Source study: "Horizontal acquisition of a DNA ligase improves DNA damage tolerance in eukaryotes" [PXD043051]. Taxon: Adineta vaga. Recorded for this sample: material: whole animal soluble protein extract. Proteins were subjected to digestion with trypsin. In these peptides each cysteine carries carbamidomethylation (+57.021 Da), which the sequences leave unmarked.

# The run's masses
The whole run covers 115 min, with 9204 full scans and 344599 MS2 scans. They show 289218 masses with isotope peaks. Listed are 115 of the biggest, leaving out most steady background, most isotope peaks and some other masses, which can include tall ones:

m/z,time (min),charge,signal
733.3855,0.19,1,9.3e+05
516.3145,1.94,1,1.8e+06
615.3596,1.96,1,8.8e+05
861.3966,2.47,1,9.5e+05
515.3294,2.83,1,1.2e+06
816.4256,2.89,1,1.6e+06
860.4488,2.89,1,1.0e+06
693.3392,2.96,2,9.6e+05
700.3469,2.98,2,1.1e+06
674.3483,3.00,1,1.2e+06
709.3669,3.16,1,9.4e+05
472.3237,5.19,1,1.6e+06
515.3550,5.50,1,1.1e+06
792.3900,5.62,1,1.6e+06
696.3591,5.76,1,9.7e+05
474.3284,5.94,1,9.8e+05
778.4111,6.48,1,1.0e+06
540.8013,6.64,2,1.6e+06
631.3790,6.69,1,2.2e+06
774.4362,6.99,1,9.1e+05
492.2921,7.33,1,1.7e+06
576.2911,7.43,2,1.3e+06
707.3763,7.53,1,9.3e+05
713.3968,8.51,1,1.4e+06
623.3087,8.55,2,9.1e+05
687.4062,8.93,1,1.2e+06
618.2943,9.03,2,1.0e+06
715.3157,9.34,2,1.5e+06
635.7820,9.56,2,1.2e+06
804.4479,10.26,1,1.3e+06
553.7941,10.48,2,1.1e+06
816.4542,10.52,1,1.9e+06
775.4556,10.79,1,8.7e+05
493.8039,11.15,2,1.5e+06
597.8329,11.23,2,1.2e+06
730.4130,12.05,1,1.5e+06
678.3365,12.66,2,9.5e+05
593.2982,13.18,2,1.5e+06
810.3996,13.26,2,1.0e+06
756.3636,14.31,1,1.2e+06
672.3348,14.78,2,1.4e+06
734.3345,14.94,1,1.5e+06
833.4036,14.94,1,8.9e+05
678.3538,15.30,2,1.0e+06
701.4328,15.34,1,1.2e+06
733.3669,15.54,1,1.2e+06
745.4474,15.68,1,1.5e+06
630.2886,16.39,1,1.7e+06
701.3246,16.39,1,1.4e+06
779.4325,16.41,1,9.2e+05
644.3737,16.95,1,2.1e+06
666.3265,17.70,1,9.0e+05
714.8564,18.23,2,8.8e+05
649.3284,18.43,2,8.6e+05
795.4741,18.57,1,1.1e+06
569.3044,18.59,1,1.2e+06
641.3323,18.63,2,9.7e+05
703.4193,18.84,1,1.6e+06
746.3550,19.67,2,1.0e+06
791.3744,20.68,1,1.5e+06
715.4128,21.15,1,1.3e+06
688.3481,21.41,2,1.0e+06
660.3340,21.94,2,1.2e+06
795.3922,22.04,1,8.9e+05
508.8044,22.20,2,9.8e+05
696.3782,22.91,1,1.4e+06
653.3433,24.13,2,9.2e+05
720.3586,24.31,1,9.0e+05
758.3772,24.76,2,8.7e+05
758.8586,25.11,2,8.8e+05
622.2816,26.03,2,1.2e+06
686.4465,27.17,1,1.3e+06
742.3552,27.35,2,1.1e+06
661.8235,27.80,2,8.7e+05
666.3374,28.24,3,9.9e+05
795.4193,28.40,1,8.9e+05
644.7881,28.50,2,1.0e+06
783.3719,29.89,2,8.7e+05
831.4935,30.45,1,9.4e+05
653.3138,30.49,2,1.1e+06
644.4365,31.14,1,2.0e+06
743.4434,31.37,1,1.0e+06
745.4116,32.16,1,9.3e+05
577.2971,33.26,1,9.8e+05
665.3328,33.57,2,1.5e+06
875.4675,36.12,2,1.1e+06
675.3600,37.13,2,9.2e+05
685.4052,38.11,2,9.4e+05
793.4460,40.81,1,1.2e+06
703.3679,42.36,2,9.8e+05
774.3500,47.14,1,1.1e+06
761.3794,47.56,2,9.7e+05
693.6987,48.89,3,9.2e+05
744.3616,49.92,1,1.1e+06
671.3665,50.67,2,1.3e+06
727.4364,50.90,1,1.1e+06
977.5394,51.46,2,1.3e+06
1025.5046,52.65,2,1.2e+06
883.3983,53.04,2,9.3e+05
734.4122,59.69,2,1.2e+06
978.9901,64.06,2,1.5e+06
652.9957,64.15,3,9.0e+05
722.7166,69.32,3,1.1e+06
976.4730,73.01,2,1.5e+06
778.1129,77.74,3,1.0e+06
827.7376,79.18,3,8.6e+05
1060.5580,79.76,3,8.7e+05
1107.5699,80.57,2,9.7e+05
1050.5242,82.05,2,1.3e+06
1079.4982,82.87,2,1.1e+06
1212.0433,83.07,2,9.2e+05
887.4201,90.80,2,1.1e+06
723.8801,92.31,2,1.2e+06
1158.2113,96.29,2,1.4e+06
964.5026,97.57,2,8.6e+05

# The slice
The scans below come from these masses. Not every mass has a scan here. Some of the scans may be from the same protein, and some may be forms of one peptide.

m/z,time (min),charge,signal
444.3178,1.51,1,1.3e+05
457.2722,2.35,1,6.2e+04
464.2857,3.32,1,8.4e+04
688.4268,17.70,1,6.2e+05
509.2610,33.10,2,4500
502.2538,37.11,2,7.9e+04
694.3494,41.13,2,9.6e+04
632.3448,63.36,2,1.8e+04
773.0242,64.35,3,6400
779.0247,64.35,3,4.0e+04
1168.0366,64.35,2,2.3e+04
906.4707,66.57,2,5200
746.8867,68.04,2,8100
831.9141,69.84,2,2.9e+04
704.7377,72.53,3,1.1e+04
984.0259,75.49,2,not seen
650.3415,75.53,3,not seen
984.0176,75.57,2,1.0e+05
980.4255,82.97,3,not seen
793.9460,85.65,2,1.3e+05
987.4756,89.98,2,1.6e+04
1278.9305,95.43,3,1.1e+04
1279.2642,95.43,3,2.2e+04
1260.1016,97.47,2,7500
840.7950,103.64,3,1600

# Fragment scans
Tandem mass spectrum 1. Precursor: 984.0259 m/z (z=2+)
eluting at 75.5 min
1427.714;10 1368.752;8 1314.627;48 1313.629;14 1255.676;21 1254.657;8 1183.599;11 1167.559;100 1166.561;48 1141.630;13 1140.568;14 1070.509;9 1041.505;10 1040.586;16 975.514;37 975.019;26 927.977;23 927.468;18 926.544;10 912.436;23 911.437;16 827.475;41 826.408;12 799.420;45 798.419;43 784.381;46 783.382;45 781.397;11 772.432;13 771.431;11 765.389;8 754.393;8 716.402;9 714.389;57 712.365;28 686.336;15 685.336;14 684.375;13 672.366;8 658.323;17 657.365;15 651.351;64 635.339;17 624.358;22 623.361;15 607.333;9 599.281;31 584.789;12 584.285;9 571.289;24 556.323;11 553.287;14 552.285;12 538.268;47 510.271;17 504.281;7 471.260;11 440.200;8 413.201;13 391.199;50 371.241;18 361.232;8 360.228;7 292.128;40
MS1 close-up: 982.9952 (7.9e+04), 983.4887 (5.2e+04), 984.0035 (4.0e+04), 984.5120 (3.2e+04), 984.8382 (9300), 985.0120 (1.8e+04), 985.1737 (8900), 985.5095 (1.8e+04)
Candidate: LPDSWLNTNVLGTGQPVR (confidence 99%)
Fragment ions: 714.389 [y7] | 798.419 [a7] | 827.475 [y8] | 975.514 [p-NH3 2+] | 599.281 [b5] | 712.365 [b6] | 975.019 [p-H2O 2+] | 571.289 [a5] | 1255.676 [y12] | 927.468 [b8] | 371.241 [y3] | 1040.586 [y10] | 657.365 [y6] | 1140.568 [b10] | 684.375 [a6] | 413.201 [b4] | 1141.630 [y11] | 826.408 [b7] | 556.323 [y5] | 1041.505 [b9] | 926.544 [y9] | 1368.752 [y13]

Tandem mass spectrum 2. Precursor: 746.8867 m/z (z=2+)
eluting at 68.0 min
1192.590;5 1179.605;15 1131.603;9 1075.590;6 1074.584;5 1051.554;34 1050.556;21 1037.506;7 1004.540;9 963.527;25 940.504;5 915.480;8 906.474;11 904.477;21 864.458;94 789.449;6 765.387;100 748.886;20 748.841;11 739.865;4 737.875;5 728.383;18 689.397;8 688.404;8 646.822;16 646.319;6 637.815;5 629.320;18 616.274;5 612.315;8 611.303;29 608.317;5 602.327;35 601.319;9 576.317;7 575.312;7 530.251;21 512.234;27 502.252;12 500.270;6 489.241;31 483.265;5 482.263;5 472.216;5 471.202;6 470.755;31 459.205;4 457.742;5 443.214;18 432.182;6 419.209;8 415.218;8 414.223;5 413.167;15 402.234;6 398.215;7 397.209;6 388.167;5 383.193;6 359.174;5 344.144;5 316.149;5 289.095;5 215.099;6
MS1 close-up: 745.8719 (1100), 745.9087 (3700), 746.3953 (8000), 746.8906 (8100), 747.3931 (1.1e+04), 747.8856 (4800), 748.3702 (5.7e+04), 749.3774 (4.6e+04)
Candidate: VDVESVVYLAQDR (confidence 99%)
Fragment ions: 765.387 [y6] | 864.458 [y7] | 602.327 [y5] | 489.241 [y4] | 611.303 [b6-H2O] | 512.234 [b5-H2O] | 963.527 [y8] | 530.251 [b5] | 1050.556 [y9] | 629.320 [b6] | 443.214 [b4] | 728.383 [b7] | 1179.605 [y10] | 502.252 [a5] | 601.319 [a6] | 1004.540 [b9] | 415.218 [a4] | 383.193 [y6 2+] | 215.099 [b2] | 472.216 [y4-NH3] | 316.149 [internal VES] | 344.144 [internal DVE] | 737.875 [p-H2O 2+] | 482.263 [y8 2+]

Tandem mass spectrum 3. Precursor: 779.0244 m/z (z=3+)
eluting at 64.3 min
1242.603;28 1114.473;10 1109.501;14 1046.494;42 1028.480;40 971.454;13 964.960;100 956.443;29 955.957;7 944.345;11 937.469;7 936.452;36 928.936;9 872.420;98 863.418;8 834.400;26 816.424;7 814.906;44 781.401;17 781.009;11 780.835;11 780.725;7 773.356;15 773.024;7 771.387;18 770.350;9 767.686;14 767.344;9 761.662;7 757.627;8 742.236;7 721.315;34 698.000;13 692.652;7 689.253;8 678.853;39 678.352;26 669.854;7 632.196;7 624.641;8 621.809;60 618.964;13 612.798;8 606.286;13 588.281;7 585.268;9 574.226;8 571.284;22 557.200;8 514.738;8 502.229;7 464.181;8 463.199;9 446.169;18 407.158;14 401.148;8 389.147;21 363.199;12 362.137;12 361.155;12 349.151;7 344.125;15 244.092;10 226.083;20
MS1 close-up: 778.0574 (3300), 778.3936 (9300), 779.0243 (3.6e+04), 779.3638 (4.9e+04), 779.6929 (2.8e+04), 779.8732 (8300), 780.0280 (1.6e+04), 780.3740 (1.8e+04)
Candidate: ENYGQDSWITLGHLDQDSTR (confidence 99%)
Fragment ions: 964.960 [y17 2+] | 872.420 [y15 2+] | 621.809 [y11 2+] | 814.906 [y14 2+] | 1046.494 [y18 2+] | 1028.480 [y9] | 678.853 [y12 2+ iso1] | 936.452 [y16 2+] | 721.315 [y6] | 956.443 [y17-NH3 2+] | 1242.603 [y11] | 834.400 [y7] | 678.352 [y12 2+] | 571.284 [y10 2+] | 389.147 [b3-H2O] | 226.083 [b2-H2O] | 446.169 [b4-H2O] | 771.387 [y13 2+] | 773.356 [p-NH3 3+] | 407.158 [b3] | 698.000 [y18 3+] | 606.286 [y5] | 971.454 [y8] | 363.199 [y3] | 361.155 [y6 2+] | 244.092 [b2] | 612.798 [y11-H2O 2+] | 514.738 [y9 2+] | 574.226 [b5-H2O] | 464.181 [b4] | 863.418 [y15-H2O 2+] | 689.253 [b6-H2O] | 502.229 [internal DSWI] | 955.957 [y17-H2O 2+] | 588.281 [y5-H2O] | 773.024 [p-H2O 3+] | 349.151 [internal YGQ]

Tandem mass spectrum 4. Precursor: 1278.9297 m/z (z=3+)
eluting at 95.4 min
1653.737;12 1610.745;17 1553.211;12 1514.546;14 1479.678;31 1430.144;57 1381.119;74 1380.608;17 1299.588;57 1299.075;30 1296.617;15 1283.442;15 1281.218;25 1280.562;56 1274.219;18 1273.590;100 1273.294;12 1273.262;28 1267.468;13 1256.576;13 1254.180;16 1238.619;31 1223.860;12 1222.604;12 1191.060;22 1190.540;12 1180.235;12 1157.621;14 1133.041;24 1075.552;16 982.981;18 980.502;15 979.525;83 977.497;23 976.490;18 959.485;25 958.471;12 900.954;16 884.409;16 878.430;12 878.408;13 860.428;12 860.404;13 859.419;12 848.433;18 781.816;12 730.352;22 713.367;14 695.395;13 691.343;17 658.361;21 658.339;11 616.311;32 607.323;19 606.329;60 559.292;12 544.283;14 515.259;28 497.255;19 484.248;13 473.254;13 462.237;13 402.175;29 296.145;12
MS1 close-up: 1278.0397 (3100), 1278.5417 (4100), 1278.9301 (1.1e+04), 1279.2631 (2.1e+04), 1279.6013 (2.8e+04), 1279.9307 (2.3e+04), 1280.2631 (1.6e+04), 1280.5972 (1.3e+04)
Candidate: WNTITNFVVYGCDWDYCNHPSLIPYLPNTFK (confidence 90%)
Fragment ions: 1273.590 [p-NH3 3+ iso1] | 979.525 [y8] | 606.329 [y5] | 1430.144 [y23 2+] | 1299.588 [y21 2+ iso1] | 616.311 [b5] | 1238.619 [b10] | 1479.678 [y24 2+] | 1299.075 [y21 2+] | 402.175 [b3] | 515.259 [b4] | 1273.262 [p-NH3 3+] | 1133.041 [y18 2+] | 730.352 [b6] | 497.255 [b4-H2O] | 976.490 [b8] | 1380.608 [y22 2+] | 1075.552 [b9] | 900.954 [y15 2+] | 695.395 [y12 2+] | 1190.540 [y19 2+] | 958.471 [b8-H2O] | 1553.211 [y25 2+]

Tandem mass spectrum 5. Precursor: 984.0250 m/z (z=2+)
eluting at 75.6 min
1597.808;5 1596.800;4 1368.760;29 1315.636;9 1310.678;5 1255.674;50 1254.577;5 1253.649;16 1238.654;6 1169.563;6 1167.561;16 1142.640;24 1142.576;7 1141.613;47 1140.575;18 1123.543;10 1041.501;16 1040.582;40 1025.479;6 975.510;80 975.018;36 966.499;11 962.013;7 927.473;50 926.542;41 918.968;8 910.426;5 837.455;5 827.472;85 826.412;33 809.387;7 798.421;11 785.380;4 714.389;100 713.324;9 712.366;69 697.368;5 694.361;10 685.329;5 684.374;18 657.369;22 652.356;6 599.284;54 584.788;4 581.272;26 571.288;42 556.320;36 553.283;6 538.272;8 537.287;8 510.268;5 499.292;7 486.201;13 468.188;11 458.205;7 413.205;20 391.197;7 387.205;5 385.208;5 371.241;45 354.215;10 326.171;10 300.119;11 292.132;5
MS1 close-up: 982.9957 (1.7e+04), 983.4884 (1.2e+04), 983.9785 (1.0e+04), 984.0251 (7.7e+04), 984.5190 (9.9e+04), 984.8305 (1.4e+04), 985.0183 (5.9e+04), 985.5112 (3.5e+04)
Same precursor as scan 1 and at about the same time. The peaks in common include scan 1's y5, y6, y7, y8, y9, y10, y12 and y13.
Candidate: LPDSWLNTNVLGTGQPVR (confidence 98%)
Fragment ions: 714.389 [y7] | 827.472 [y8] | 975.510 [p-NH3 2+] | 712.366 [b6] | 599.284 [b5] | 1255.674 [y12] | 371.241 [y3] | 571.288 [a5] | 926.542 [y9] | 1040.582 [y10] | 556.320 [y5] | 975.018 [p-H2O 2+] | 826.412 [b7] | 1368.760 [y13] | 581.272 [b5-H2O] | 657.369 [y6] | 413.205 [b4] | 1140.575 [b10] | 684.374 [a6] | 1253.649 [b11] | 1041.501 [b9] | 486.201 [internal PDSW] | 300.119 [internal PDS] | 694.361 [b6-H2O] | 1123.543 [b10-NH3] | 354.215 [y3-NH3] | 326.171 [b3] | 713.324 [internal PDSWLN] | 918.968 [y17-NH3 2+] | 809.387 [b7-NH3] | 1238.654 [y12-NH3] | 910.426 [b8-NH3] | 387.205 [internal SWL] | 697.368 [y7-NH3] | 1597.808 [b15 iso1] | 385.208 [a4] | 1310.678 [b12] | 1596.800 [b15]

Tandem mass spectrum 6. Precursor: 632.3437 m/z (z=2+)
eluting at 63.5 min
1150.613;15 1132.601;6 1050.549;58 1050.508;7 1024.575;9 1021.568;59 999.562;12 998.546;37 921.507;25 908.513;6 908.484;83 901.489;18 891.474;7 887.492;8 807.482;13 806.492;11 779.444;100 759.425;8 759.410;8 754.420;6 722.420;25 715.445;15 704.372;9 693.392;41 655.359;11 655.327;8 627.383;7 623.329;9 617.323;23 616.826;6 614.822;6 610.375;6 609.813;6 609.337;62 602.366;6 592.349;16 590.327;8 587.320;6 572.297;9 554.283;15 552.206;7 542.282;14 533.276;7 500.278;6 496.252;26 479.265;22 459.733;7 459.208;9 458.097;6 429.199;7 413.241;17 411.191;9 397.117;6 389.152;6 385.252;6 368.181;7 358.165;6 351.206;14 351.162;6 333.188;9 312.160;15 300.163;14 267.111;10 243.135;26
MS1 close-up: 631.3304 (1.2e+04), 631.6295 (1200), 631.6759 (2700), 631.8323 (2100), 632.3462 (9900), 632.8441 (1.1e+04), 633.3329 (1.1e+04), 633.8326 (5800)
Candidate: IEIEGIIYASR (confidence 90%)
Fragment ions: 779.444 [y7] | 908.484 [y8] | 609.337 [y5] | 1021.568 [y9] | 496.252 [y4] | 243.135 [b2] | 722.420 [y6] | 413.241 [internal IEGI] | 1150.613 [y10] | 542.282 [b5] | 333.188 [y3] | 429.199 [internal EIEG] | 1132.601 [y10-H2O]
Probably co-isolated: TIEDLTIQFGK, charge 2, m/z 632.84; its peaks: 351.206 [y3] | 459.208 [b4] | 479.265 [y4] | 572.297 [b5] | 592.349 [y5] | 693.392 [y6] | 921.507 [y8] | 1050.549 [y9]

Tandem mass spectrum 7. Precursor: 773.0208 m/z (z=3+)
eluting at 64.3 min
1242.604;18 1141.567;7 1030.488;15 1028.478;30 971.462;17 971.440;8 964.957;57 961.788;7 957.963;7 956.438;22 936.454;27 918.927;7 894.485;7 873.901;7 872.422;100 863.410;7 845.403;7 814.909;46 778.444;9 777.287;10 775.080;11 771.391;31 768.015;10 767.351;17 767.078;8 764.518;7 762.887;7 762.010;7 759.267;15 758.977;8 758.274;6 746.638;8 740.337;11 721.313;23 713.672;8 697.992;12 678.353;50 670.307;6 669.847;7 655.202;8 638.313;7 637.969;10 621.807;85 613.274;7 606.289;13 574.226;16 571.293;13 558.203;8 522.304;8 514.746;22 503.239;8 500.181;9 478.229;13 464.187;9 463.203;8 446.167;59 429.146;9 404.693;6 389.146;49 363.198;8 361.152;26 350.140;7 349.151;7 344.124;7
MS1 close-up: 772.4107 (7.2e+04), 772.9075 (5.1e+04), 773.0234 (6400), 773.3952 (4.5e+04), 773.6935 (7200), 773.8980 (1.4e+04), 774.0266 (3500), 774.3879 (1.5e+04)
Relative to scan 3, this peptide measures about 18.01 Da lighter. The peaks in common include that scan's y11, y11 2+, y12 2+, y13 2+, y14 2+, y15 2+, y16 2+ and y17 2+. Shifted by that mass: that scan's b3 to 389.146, b4 to 446.167.
Candidate: (pyro)-ENYGQDSWITLGHLDQDSTR (confidence 75%); or none of these (confidence 25%)
Fragment ions: 872.422 [y15 2+] | 621.807 [y11 2+] | 446.167 [b4] | 964.957 [y17 2+] | 678.353 [y12 2+] | 389.146 [b3] | 814.909 [y14 2+] | 771.391 [y13 2+] | 1028.478 [y9] | 936.454 [y16 2+] | 361.152 [y6 2+] | 721.313 [y6] | 514.746 [y9 2+] | 956.438 [y17-NH3 2+] | 1242.604 [y11] | 971.462 [y8] | 767.351 [p-NH3 3+] | 574.226 [b5] | 759.267 [b7-NH3] | 606.289 [y5] | 478.229 [y4] | 571.293 [y10 2+] | 429.146 [b4-NH3] | 363.198 [y3] | 863.410 [y15-H2O 2+] | 1141.567 [y10] | 762.887 [y13-NH3 2+] | 349.151 [internal YGQ] | 669.847 [y12-NH3 2+] | 758.274 [b7-H2O]

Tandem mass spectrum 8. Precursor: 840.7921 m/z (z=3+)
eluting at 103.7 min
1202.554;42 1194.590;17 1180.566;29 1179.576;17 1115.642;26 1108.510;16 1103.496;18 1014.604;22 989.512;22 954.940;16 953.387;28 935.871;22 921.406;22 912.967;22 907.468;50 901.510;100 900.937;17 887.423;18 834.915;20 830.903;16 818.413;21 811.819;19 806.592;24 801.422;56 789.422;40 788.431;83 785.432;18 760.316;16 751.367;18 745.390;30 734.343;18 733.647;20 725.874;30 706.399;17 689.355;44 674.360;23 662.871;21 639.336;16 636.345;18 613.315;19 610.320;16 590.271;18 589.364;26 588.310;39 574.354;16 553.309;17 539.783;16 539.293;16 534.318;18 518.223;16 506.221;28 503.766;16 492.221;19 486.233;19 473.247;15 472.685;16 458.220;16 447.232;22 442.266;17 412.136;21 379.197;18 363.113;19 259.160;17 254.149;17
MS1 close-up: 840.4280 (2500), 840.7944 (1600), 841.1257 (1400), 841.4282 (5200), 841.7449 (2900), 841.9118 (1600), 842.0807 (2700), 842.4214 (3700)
Candidate: ILFDIFEDDALITLIVTGIDQR (confidence 90%)
Fragment ions: 901.510 [y8] | 788.431 [y7] | 689.355 [y6] | 588.310 [y5] | 1115.642 [y10] | 1014.604 [y9] | 1179.576 [b10] | 1108.510 [b9]

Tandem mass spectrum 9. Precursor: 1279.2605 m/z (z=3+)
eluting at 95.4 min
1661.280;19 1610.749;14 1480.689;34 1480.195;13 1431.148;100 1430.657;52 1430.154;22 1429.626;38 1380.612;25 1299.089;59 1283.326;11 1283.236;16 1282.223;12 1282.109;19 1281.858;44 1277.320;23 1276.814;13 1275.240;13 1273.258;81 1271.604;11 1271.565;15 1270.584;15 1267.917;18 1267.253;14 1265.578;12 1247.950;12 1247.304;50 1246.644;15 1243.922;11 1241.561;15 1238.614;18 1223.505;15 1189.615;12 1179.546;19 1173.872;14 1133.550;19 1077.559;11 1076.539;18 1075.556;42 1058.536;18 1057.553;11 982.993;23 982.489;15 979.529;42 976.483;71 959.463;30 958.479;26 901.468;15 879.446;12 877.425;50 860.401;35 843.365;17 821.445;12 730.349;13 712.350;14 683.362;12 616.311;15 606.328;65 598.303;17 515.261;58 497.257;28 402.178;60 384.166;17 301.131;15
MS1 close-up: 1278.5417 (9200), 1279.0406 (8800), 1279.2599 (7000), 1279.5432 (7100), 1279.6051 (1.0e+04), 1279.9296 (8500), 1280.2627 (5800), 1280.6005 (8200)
Candidate: WNTITNFVVYGCDWDYCN(deam)HPSLIPYLPNTFK (confidence 45%); or WNTITNFVVYGCDWDYCNHPSLIPYLPNTFK with an M+1 precursor (confidence 45%); or none of these (confidence 10%)
Fragment ions (first sequence): 1431.148 [y23 2+ iso1] | 1273.258 [p-H2O 3+] | 976.483 [b8] | 606.328 [y5] | 402.178 [b3] | 515.261 [b4] | 1430.657 [y23 2+] | 877.425 [b7] | 979.529 [y8] | 1075.556 [b9] | 860.401 [b7-NH3] | 1480.689 [y24 2+ iso1] | 959.463 [b8-NH3] | 497.257 [b4-H2O] | 958.479 [b8-H2O] | 982.993 [y16 2+] | 1661.280 [y27 2+] | 1133.550 [y18 2+] | 1058.536 [b9-NH3] | 1238.614 [b10] | 384.166 [b3-H2O] | 598.303 [b5-H2O] | 901.468 [y15 2+] | 301.131 [b2] | 616.311 [b5] | 712.350 [b6-H2O] | 1610.749 [y26 2+] | 1480.195 [y24 2+] | 730.349 [b6] | 821.445 [y14 2+] | 1057.553 [b9-H2O]

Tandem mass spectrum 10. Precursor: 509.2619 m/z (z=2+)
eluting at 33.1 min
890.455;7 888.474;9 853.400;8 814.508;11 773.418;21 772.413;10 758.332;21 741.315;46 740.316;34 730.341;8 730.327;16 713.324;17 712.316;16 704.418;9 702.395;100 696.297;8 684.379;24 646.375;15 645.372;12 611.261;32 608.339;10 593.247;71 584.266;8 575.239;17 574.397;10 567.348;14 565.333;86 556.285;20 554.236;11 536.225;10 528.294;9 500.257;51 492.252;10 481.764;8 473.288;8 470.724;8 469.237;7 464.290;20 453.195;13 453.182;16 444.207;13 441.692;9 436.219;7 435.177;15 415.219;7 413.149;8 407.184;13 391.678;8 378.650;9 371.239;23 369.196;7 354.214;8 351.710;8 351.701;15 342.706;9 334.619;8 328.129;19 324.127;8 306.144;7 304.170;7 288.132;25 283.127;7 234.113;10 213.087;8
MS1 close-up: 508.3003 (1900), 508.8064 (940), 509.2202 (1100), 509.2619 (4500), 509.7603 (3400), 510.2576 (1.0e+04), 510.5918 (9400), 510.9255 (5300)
Candidate: no peptide assigned

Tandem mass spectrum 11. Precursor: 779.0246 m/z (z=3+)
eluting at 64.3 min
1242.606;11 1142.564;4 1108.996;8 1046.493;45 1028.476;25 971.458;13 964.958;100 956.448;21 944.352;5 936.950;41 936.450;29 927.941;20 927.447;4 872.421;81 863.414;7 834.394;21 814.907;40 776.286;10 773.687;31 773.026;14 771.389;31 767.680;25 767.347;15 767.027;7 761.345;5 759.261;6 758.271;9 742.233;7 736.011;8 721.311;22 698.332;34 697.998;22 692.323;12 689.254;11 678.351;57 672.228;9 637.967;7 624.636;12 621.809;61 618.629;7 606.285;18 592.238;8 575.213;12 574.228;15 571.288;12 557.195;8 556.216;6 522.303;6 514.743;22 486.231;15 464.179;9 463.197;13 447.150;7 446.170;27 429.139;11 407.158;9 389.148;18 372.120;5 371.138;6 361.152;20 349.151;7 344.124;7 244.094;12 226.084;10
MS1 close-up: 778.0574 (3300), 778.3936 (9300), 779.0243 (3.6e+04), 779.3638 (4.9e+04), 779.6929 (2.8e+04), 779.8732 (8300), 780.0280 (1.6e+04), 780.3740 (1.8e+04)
Same precursor as scan 3 and at about the same time. Recurring here: that scan's y12 2+, y13 2+, y14 2+, y15 2+, y16 2+, y17 2+, y18 2+ and y18 3+.
Candidate: ENYGQDSWITLGHLDQDSTR (confidence 99%)
Fragment ions: 964.958 [y17 2+] | 872.421 [y15 2+] | 621.809 [y11 2+] | 678.351 [y12 2+] | 1046.493 [y18 2+] | 936.950 [y16 2+ iso1] | 814.907 [y14 2+] | 698.332 [y18 3+ iso1] | 771.389 [y13 2+] | 936.450 [y16 2+] | 446.170 [b4-H2O] | 1028.476 [y9] | 697.998 [y18 3+] | 514.743 [y9 2+] | 721.311 [y6] | 834.394 [y7] | 956.448 [y17-NH3 2+] | 927.941 [y16-NH3 2+] | 389.148 [b3-H2O] | 606.285 [y5] | 486.231 [y8 2+] | 574.228 [b5-H2O] | 773.026 [p-H2O 3+] | 463.197 [internal NYGQ] | 971.458 [y8] | 575.213 [b5-NH3] | 244.094 [b2] | 571.288 [y10 2+] | 689.254 [b6-H2O] | 1242.606 [y11] | 226.084 [b2-H2O] | 776.286 [b7-H2O] | 407.158 [b3] | 464.179 [b4] | 592.238 [b5] | 736.011 [y19 3+] | 863.414 [y15-H2O 2+] | 447.150 [b4-NH3] | 349.151 [internal YGQ] | 927.447 [y16-H2O 2+]

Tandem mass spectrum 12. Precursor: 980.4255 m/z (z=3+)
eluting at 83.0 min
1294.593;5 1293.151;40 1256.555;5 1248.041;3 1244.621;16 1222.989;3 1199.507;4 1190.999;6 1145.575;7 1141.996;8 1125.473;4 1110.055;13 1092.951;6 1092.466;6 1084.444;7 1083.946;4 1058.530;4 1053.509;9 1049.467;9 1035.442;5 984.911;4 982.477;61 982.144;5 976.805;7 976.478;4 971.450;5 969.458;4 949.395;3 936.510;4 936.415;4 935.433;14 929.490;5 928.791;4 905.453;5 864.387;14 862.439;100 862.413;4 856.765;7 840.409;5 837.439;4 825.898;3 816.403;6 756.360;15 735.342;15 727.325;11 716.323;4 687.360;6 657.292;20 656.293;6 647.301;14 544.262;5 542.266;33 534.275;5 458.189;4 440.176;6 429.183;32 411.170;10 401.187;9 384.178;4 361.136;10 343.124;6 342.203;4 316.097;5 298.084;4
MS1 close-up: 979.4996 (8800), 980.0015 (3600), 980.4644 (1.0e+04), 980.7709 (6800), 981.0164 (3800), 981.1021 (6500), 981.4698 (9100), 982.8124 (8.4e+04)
Candidate: no peptide assigned

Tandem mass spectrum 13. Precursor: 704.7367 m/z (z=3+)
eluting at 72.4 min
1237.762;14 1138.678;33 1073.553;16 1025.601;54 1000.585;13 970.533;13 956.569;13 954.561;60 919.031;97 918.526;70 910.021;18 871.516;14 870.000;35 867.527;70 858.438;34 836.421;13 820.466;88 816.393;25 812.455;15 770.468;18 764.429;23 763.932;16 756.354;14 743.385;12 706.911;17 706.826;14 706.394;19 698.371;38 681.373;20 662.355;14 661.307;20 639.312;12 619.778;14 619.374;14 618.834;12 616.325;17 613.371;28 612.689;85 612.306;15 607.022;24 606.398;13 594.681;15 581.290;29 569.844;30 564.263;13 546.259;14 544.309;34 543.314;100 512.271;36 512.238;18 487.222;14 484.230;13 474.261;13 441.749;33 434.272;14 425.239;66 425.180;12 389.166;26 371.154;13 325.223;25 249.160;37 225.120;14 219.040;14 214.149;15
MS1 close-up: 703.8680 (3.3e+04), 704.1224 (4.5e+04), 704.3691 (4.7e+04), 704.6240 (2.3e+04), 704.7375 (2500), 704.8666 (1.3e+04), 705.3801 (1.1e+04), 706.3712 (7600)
Candidate: IYPVLDSSVLASPVKPALDK (confidence 75%); or none of these (confidence 25%)
Fragment ions: 543.314 [y5] | 919.031 [y18 2+ iso1] | 820.466 [y16 2+] | 612.689 [y18 3+] | 867.527 [y8] | 918.526 [y18 2+] | 425.239 [internal PVLD] | 954.561 [y9] | 1025.601 [y10] | 249.160 [a2] | 512.271 [internal PVLDS] | 870.000 [y17 2+] | 1138.678 [y11] | 569.844 [y11 2+] | 389.166 [internal DSSV] | 325.223 [internal PVK] | 764.429 [y15 2+ iso1] | 770.468 [y7] | 910.021 [y18-NH3 2+] | 763.932 [y15 2+] | 619.374 [y12 2+] | 1237.762 [y12] | 434.272 [y8 2+] | 606.398 [internal PVKPAL]

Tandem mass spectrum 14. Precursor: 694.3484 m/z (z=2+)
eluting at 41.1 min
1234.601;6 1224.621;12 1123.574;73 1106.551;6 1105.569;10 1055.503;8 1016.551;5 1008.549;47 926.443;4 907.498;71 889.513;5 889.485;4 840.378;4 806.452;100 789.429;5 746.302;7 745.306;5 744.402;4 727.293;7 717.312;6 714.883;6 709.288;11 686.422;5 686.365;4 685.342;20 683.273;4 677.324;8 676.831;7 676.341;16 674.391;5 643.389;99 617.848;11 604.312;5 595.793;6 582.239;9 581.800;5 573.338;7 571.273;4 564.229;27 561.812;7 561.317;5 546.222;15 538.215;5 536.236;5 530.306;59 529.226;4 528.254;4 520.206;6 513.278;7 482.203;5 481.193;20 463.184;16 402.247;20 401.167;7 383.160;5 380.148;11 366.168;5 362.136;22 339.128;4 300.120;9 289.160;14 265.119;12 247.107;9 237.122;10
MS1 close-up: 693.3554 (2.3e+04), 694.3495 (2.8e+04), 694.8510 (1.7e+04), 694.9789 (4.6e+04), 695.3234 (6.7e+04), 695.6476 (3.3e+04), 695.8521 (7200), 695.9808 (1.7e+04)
Candidate: YTDTTYIQLNR (confidence 99%)
Fragment ions: 806.452 [y6] | 643.389 [y5] | 1123.574 [y9] | 907.498 [y7] | 530.306 [y4] | 1008.549 [y8] | 564.229 [b5-H2O] | 362.136 [b3-H2O] | 685.342 [p-H2O 2+] | 402.247 [y3] | 481.193 [b4] | 463.184 [b4-H2O] | 289.160 [y2] | 1224.621 [y10] | 265.119 [b2] | 380.148 [b3] | 237.122 [a2] | 1105.569 [y9-H2O] | 247.107 [b2-H2O] | 582.239 [b5] | 727.293 [b6-H2O] | 513.278 [y4-NH3] | 717.312 [a6] | 1106.551 [y9-NH3] | 745.306 [b6] | 789.429 [y6-NH3] | 366.168 [internal TTY] | 889.485 [y7-H2O] | 840.378 [b7-H2O]

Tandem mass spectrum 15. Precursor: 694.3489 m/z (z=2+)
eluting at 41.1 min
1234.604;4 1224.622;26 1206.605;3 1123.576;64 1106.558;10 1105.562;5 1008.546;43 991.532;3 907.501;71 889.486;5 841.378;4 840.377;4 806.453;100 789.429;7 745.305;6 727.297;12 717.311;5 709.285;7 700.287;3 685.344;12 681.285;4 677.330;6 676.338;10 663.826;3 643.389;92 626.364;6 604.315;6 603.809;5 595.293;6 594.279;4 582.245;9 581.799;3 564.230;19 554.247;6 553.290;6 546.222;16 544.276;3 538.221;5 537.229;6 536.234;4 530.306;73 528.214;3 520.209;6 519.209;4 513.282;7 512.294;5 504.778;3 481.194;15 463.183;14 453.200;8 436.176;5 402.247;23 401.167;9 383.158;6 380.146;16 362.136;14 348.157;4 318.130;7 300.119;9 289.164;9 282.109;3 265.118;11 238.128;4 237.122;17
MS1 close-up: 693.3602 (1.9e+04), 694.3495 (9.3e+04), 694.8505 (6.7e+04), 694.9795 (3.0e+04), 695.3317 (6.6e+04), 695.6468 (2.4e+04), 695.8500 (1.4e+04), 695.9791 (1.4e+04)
Same precursor as scan 14 and at about the same time. The peaks in common include scan 14's y3, y4, y5, y6, y7, y8, y9 and y10.
Candidate: YTDTTYIQLNR (confidence 99%)
Fragment ions: 806.453 [y6] | 643.389 [y5] | 530.306 [y4] | 907.501 [y7] | 1123.576 [y9] | 1008.546 [y8] | 1224.622 [y10] | 402.247 [y3] | 564.230 [b5-H2O] | 237.122 [a2] | 380.146 [b3] | 481.194 [b4] | 362.136 [b3-H2O] | 463.183 [b4-H2O] | 685.344 [p-H2O 2+] | 727.297 [b6-H2O] | 265.118 [b2] | 1106.558 [y9-NH3] | 300.119 [internal TDT-H2O] | 582.245 [b5] | 289.164 [y2] | 453.200 [a4] | 318.130 [internal TDT] | 513.282 [y4-NH3] | 789.429 [y6-NH3] | 604.315 [y10-H2O 2+ iso1] | 745.305 [b6] | 626.364 [y5-NH3] | 554.247 [a5] | 553.290 [y9-H2O 2+] | 1105.562 [y9-H2O] | 717.311 [a6] | 603.809 [y10-H2O 2+] | 889.486 [y7-H2O] | 512.294 [y4-H2O] | 840.377 [b7-H2O] | 1206.605 [y10-H2O] | 504.778 [y8 2+]

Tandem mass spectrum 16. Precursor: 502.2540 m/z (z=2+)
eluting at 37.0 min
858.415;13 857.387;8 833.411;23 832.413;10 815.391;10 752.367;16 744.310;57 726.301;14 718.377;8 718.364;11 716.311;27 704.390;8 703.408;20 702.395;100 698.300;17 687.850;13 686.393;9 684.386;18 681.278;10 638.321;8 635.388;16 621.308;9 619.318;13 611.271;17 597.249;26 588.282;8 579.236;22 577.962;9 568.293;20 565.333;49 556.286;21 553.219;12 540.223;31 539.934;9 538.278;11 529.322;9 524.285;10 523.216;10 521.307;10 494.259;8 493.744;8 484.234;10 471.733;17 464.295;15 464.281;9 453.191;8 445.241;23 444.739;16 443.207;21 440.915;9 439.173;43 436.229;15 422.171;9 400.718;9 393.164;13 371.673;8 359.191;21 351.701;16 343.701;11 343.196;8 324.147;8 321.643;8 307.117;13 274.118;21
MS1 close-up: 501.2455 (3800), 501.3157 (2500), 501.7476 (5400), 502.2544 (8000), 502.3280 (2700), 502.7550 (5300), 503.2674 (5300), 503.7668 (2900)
Candidate: DWHTGFLK (confidence 98%)
Fragment ions: 702.395 [y6] | 744.310 [b6] | 565.333 [y5] | 439.173 [b3] | 540.223 [b4] | 716.311 [a6] | 597.249 [b5] | 579.236 [b5-H2O] | 274.118 [a2] | 443.207 [internal HTGF] | 684.386 [y6-H2O] | 351.701 [y6 2+] | 444.739 [y7 2+] | 436.229 [y7-NH3 2+] | 726.301 [b6-H2O] | 464.281 [y4] | 857.387 [b7] | 324.147 [internal WH] | 493.744 [p-NH3 2+]

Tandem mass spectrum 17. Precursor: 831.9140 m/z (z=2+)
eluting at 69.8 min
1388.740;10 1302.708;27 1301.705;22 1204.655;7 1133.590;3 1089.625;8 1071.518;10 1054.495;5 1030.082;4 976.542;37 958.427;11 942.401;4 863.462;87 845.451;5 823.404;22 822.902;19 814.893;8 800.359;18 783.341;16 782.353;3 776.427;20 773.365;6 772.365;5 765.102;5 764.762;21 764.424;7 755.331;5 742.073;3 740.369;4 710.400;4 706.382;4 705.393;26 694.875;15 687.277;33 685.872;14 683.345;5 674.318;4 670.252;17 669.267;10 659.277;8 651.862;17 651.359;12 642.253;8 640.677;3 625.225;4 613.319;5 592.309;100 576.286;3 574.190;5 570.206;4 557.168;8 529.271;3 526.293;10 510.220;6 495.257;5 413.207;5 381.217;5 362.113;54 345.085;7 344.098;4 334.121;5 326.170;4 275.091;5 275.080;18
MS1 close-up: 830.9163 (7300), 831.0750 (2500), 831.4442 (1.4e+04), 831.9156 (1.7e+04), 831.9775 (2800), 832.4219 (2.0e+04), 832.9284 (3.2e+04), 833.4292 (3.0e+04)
Candidate: CNSPDLISALPNSFK (confidence 99%)
Fragment ions: 592.309 [y5] | 863.462 [y8] | 362.113 [b3] | 976.542 [y9] | 687.277 [b6] | 1302.708 [y12 iso1] | 705.393 [y6] | 823.404 [p-NH3 2+] | 1301.705 [y12] | 776.427 [y7] | 822.902 [p-H2O 2+] | 275.080 [b2] | 800.359 [b7] | 651.862 [y12 2+ iso1] | 670.252 [b6-NH3] | 783.341 [b7-NH3] | 694.875 [y13 2+] | 685.872 [y13-H2O 2+] | 651.359 [y12 2+] | 958.427 [b9] | 1388.740 [y13] | 1071.518 [b10] | 669.267 [b6-H2O] | 557.168 [b5-NH3] | 659.277 [a6] | 1089.625 [y10] | 345.085 [b3-NH3] | 1204.655 [y11] | 845.451 [y8-H2O] | 495.257 [y4] | 1054.495 [b10-NH3] | 381.217 [y3] | 574.190 [b5] | 772.365 [a7] | 334.121 [a3] | 326.170 [internal PDL] | 344.098 [b3-H2O] | 782.353 [b7-H2O]

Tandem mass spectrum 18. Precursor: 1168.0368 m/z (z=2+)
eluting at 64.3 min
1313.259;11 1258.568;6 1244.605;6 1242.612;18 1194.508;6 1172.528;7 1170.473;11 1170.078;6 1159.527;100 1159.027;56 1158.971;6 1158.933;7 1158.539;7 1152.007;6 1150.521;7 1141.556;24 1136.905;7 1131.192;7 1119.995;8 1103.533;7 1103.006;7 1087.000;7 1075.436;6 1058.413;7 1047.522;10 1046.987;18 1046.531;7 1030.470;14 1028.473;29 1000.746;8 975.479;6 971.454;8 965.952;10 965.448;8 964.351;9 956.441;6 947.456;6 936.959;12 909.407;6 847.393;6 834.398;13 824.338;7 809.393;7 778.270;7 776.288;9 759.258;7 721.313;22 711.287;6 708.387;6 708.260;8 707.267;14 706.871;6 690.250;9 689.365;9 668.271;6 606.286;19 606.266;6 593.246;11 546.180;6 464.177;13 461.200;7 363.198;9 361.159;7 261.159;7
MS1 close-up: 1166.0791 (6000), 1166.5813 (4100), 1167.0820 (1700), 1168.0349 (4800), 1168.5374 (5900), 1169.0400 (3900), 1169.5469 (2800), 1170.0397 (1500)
The same neutral mass as scan 11, in a different charge state and at about the same time. Shared peaks include that scan's b4, y5, y6, y7, y8, y9 and y11.
Candidate: ENYGQDSWITLGHLDQDSTR (confidence 99%)
Fragment ions: 1159.527 [p-NH3 2+] | 1159.027 [p-H2O 2+] | 1028.473 [y9] | 1141.556 [y10] | 721.313 [y6] | 606.286 [y5] | 1242.612 [y11] | 707.267 [b6] | 1030.470 [b18 2+] | 834.398 [y7] | 464.177 [b4] | 776.288 [b7-H2O] | 363.198 [y3] | 690.250 [b6-NH3] | 971.454 [y8] | 461.200 [y4-NH3] | 1103.533 [y19 2+] | 1194.508 [b10] | 1075.436 [b9-H2O] | 956.441 [y17-NH3 2+]

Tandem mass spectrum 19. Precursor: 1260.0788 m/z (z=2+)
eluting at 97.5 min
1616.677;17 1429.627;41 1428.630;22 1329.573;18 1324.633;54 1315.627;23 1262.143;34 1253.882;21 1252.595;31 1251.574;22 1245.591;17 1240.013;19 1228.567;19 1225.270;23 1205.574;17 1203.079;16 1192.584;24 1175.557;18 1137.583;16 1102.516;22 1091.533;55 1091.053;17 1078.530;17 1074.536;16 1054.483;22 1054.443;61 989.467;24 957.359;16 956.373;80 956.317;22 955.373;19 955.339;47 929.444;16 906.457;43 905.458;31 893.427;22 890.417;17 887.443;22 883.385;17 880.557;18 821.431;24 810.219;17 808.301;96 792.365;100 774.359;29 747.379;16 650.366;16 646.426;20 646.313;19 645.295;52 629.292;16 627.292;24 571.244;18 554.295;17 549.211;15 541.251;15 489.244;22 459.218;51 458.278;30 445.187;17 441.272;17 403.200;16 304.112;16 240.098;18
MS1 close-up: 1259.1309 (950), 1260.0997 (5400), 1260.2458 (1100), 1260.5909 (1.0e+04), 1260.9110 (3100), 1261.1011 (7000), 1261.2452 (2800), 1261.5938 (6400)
Candidate: TTQQWFLWTSSVVFGCDWDR (confidence 90%)
Fragment ions: 792.365 [b6] | 808.301 [y6] | 1054.443 [y8] | 1091.533 [b8] | 645.295 [b5] | 459.218 [b4] | 905.458 [b7] | 774.359 [b6-H2O] | 627.292 [b5-H2O] | 1192.584 [b9] | 1251.574 [p-NH3 2+] | 887.443 [b7-H2O] | 1428.630 [y12] | 955.373 [y7] | 1175.557 [b9-NH3]

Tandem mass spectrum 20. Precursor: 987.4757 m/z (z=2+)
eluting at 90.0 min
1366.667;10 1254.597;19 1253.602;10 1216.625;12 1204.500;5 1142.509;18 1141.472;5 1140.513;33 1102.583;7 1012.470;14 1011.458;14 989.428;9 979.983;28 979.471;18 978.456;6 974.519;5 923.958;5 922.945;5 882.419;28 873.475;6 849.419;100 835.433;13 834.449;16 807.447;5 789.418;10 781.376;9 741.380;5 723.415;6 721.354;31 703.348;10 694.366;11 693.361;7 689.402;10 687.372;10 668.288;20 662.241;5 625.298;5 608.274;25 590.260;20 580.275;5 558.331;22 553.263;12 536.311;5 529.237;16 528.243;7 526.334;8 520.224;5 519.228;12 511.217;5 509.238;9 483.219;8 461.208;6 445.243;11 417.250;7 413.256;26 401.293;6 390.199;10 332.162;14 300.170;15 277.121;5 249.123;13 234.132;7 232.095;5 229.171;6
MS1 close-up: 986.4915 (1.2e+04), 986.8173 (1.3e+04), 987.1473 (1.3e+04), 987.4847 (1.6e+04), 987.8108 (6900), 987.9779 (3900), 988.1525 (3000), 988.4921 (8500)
Candidate: EFPYALIEETIDYNEK (confidence 99%)
Fragment ions: 849.419 [y14 2+] | 1140.513 [y9] | 721.354 [b6] | 882.419 [y7] | 608.274 [b5] | 558.331 [internal PYALI] | 668.288 [y5] | 590.260 [b5-H2O] | 834.449 [b7] | 1012.470 [y8 iso1] | 332.162 [internal PYA] | 1011.458 [y8] | 249.123 [a2] | 519.228 [b4-H2O] | 553.263 [y4] | 445.243 [internal PYAL] | 1253.602 [y10] | 390.199 [y3] | 687.372 [internal PYALIE] | 703.348 [b6-H2O] | 1366.667 [y11] | 781.376 [y6] | 693.361 [a6] | 978.456 [p-H2O 2+] | 580.275 [a5] | 277.121 [b2] | 922.945 [y15 2+]

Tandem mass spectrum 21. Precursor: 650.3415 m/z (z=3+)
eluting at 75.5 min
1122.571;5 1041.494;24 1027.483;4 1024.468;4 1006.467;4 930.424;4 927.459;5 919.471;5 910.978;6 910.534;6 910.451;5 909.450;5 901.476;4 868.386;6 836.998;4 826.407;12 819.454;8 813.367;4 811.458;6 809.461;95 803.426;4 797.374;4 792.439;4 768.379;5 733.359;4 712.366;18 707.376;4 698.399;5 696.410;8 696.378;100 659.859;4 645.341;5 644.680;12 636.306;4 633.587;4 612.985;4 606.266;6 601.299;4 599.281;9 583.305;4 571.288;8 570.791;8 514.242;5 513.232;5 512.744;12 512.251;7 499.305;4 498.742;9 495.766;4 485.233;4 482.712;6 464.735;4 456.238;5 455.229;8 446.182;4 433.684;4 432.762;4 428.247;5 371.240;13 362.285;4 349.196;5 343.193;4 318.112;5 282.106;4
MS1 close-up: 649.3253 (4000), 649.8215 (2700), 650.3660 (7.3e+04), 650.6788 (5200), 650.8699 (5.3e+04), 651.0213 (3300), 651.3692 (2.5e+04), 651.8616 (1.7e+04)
Against scan 5, the neutral mass is about 18.03 Da lighter. The peaks in common include that scan's b5, b6, b7, b9 and y3.
Candidate: LPDSWLNTNVLGT(-h2o)GQPVR (confidence 85%); or none of these (confidence 15%)
Fragment ions: 696.378 [y7] | 809.461 [y8] | 1041.494 [b9] | 712.366 [b6] | 371.240 [y3] | 826.407 [b7] | 599.281 [b5] | 571.288 [a5] | 910.451 [b8-H2O iso1] | 927.459 [b8] | 909.450 [b8-H2O] | 428.247 [internal TNVL] | 792.439 [y8-NH3] | 1024.468 [b9-NH3] | 803.426 [y15-H2O 2+]

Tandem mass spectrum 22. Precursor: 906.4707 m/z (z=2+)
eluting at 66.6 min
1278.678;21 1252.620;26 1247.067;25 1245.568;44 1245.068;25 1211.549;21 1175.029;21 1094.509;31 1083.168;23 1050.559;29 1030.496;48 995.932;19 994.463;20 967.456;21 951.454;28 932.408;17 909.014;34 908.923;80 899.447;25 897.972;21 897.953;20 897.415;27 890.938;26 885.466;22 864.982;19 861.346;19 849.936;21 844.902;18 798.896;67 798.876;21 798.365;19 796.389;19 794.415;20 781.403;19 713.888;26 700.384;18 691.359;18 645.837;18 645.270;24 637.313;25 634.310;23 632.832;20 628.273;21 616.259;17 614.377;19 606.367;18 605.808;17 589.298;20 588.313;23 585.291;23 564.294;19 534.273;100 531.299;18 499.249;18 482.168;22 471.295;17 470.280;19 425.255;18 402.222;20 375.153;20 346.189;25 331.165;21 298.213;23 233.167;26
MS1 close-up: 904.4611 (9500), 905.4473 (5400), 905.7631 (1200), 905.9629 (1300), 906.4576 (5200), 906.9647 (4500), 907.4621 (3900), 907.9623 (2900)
Candidate: unknown

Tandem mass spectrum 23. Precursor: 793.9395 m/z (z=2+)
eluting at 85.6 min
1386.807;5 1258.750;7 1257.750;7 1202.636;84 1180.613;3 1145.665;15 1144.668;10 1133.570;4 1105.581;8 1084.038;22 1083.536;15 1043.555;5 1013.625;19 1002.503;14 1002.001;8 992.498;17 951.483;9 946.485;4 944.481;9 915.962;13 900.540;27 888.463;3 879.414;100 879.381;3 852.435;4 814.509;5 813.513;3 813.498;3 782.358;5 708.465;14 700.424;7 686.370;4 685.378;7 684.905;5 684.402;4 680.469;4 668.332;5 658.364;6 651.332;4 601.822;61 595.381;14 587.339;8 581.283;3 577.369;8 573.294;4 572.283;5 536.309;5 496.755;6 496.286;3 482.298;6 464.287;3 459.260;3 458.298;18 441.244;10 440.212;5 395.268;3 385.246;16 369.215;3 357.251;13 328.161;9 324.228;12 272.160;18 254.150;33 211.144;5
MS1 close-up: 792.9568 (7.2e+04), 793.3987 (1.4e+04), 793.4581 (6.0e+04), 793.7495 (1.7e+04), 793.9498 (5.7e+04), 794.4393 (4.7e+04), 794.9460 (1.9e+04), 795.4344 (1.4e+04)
Candidate: ASLIPLLPNSFQMR (confidence 99%)
Fragment ions: 879.414 [y7] | 1202.636 [y10] | 601.822 [y10 2+] | 254.150 [b3-H2O] | 272.160 [b3] | 992.498 [y8] | 385.246 [b4] | 708.465 [b7] | 595.381 [b6] | 357.251 [a4] | 324.228 [internal LIP] | 577.369 [b6-H2O] | 1105.581 [y9] | 496.755 [y8 2+] | 658.364 [y11 2+] | 482.298 [b5] | 211.144 [internal IP] | 782.358 [y6] | 440.212 [y7 2+] | 680.469 [a7] | 581.283 [y4] | 464.287 [b5-H2O]
Probably co-isolated: IVYTAGAFDLFHVGHVDFLEK, charge 3, m/z 793.41; its peaks: 536.309 [y4] | 651.332 [y5] | 944.481 [y8] | 1043.555 [y9] | 1180.613 [y10]

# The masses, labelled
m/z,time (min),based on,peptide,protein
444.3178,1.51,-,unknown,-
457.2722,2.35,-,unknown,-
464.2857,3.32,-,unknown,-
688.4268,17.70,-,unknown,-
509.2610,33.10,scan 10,unknown,-
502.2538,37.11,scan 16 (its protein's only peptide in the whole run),DWHTGFLK,EF-hand domain-containing protein (A0A814G9M0) (rests on one peptide)
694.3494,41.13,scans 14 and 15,YTDTTYIQLNR,Sodefrin repeats C (B3VZZ3)
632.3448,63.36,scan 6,IEIEGIIYASR,a variant or close relative of Sodefrin repeats C (B3VZZ3)
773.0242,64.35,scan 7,(pyro)-ENYGQDSWITLGHLDQDSTR (uncertain),"a variant or close relative of Sodefrin repeats C (B3VZZ3), if the peptide is right"
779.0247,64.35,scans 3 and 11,ENYGQDSWITLGHLDQDSTR,a variant or close relative of Sodefrin repeats C (B3VZZ3)
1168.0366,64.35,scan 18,ENYGQDSWITLGHLDQDSTR,a variant or close relative of Sodefrin repeats C (B3VZZ3)
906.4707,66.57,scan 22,unknown,-
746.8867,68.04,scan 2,VDVESVVYLAQDR,Sodefrin repeats C (B3VZZ3)
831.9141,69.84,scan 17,CNSPDLISALPNSFK,Sodefrin repeats C (B3VZZ3)
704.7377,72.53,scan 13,IYPVLDSSVLASPVKPALDK (uncertain),-
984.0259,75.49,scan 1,LPDSWLNTNVLGTGQPVR,a variant or close relative of Sodefrin repeats C (B3VZZ3)
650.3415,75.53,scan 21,LPDSWLNTNVLGT(-h2o)GQPVR,a variant or close relative of Sodefrin repeats C (B3VZZ3)
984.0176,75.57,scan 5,LPDSWLNTNVLGTGQPVR,a variant or close relative of Sodefrin repeats C (B3VZZ3)
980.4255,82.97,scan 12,unknown,-
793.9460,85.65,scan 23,ASLIPLLPNSFQMR,Sodefrin repeats C (B3VZZ3)
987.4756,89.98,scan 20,EFPYALIEETIDYNEK,Sodefrin repeats C (B3VZZ3)
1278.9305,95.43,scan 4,WNTITNFVVYGCDWDYCNHPSLIPYLPNTFK,a variant or close relative of Sodefrin repeats C (B3VZZ3)
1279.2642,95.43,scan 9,WNTITNFVVYGCDWDYCN(deam)HPSLIPYLPNTFK (uncertain),a variant or close relative of Sodefrin repeats C (B3VZZ3)
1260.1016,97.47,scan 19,TTQQWFLWTSSVVFGCDWDR,a variant or close relative of Sodefrin repeats C (B3VZZ3)
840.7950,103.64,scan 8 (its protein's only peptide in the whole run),ILFDIFEDDALITLIVTGIDQR,Uncharacterized protein (A0A814GN83) (rests on one peptide)

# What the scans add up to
- Scans 1, 2, 3, 4, 5, 6, 9, 11, 14, 15, 17, 18, 19, 20, 21 and 23: 10 peptides of Sodefrin repeats C (B3VZZ3, Adineta vaga) or of its close relatives. Scan 7 may belong here too.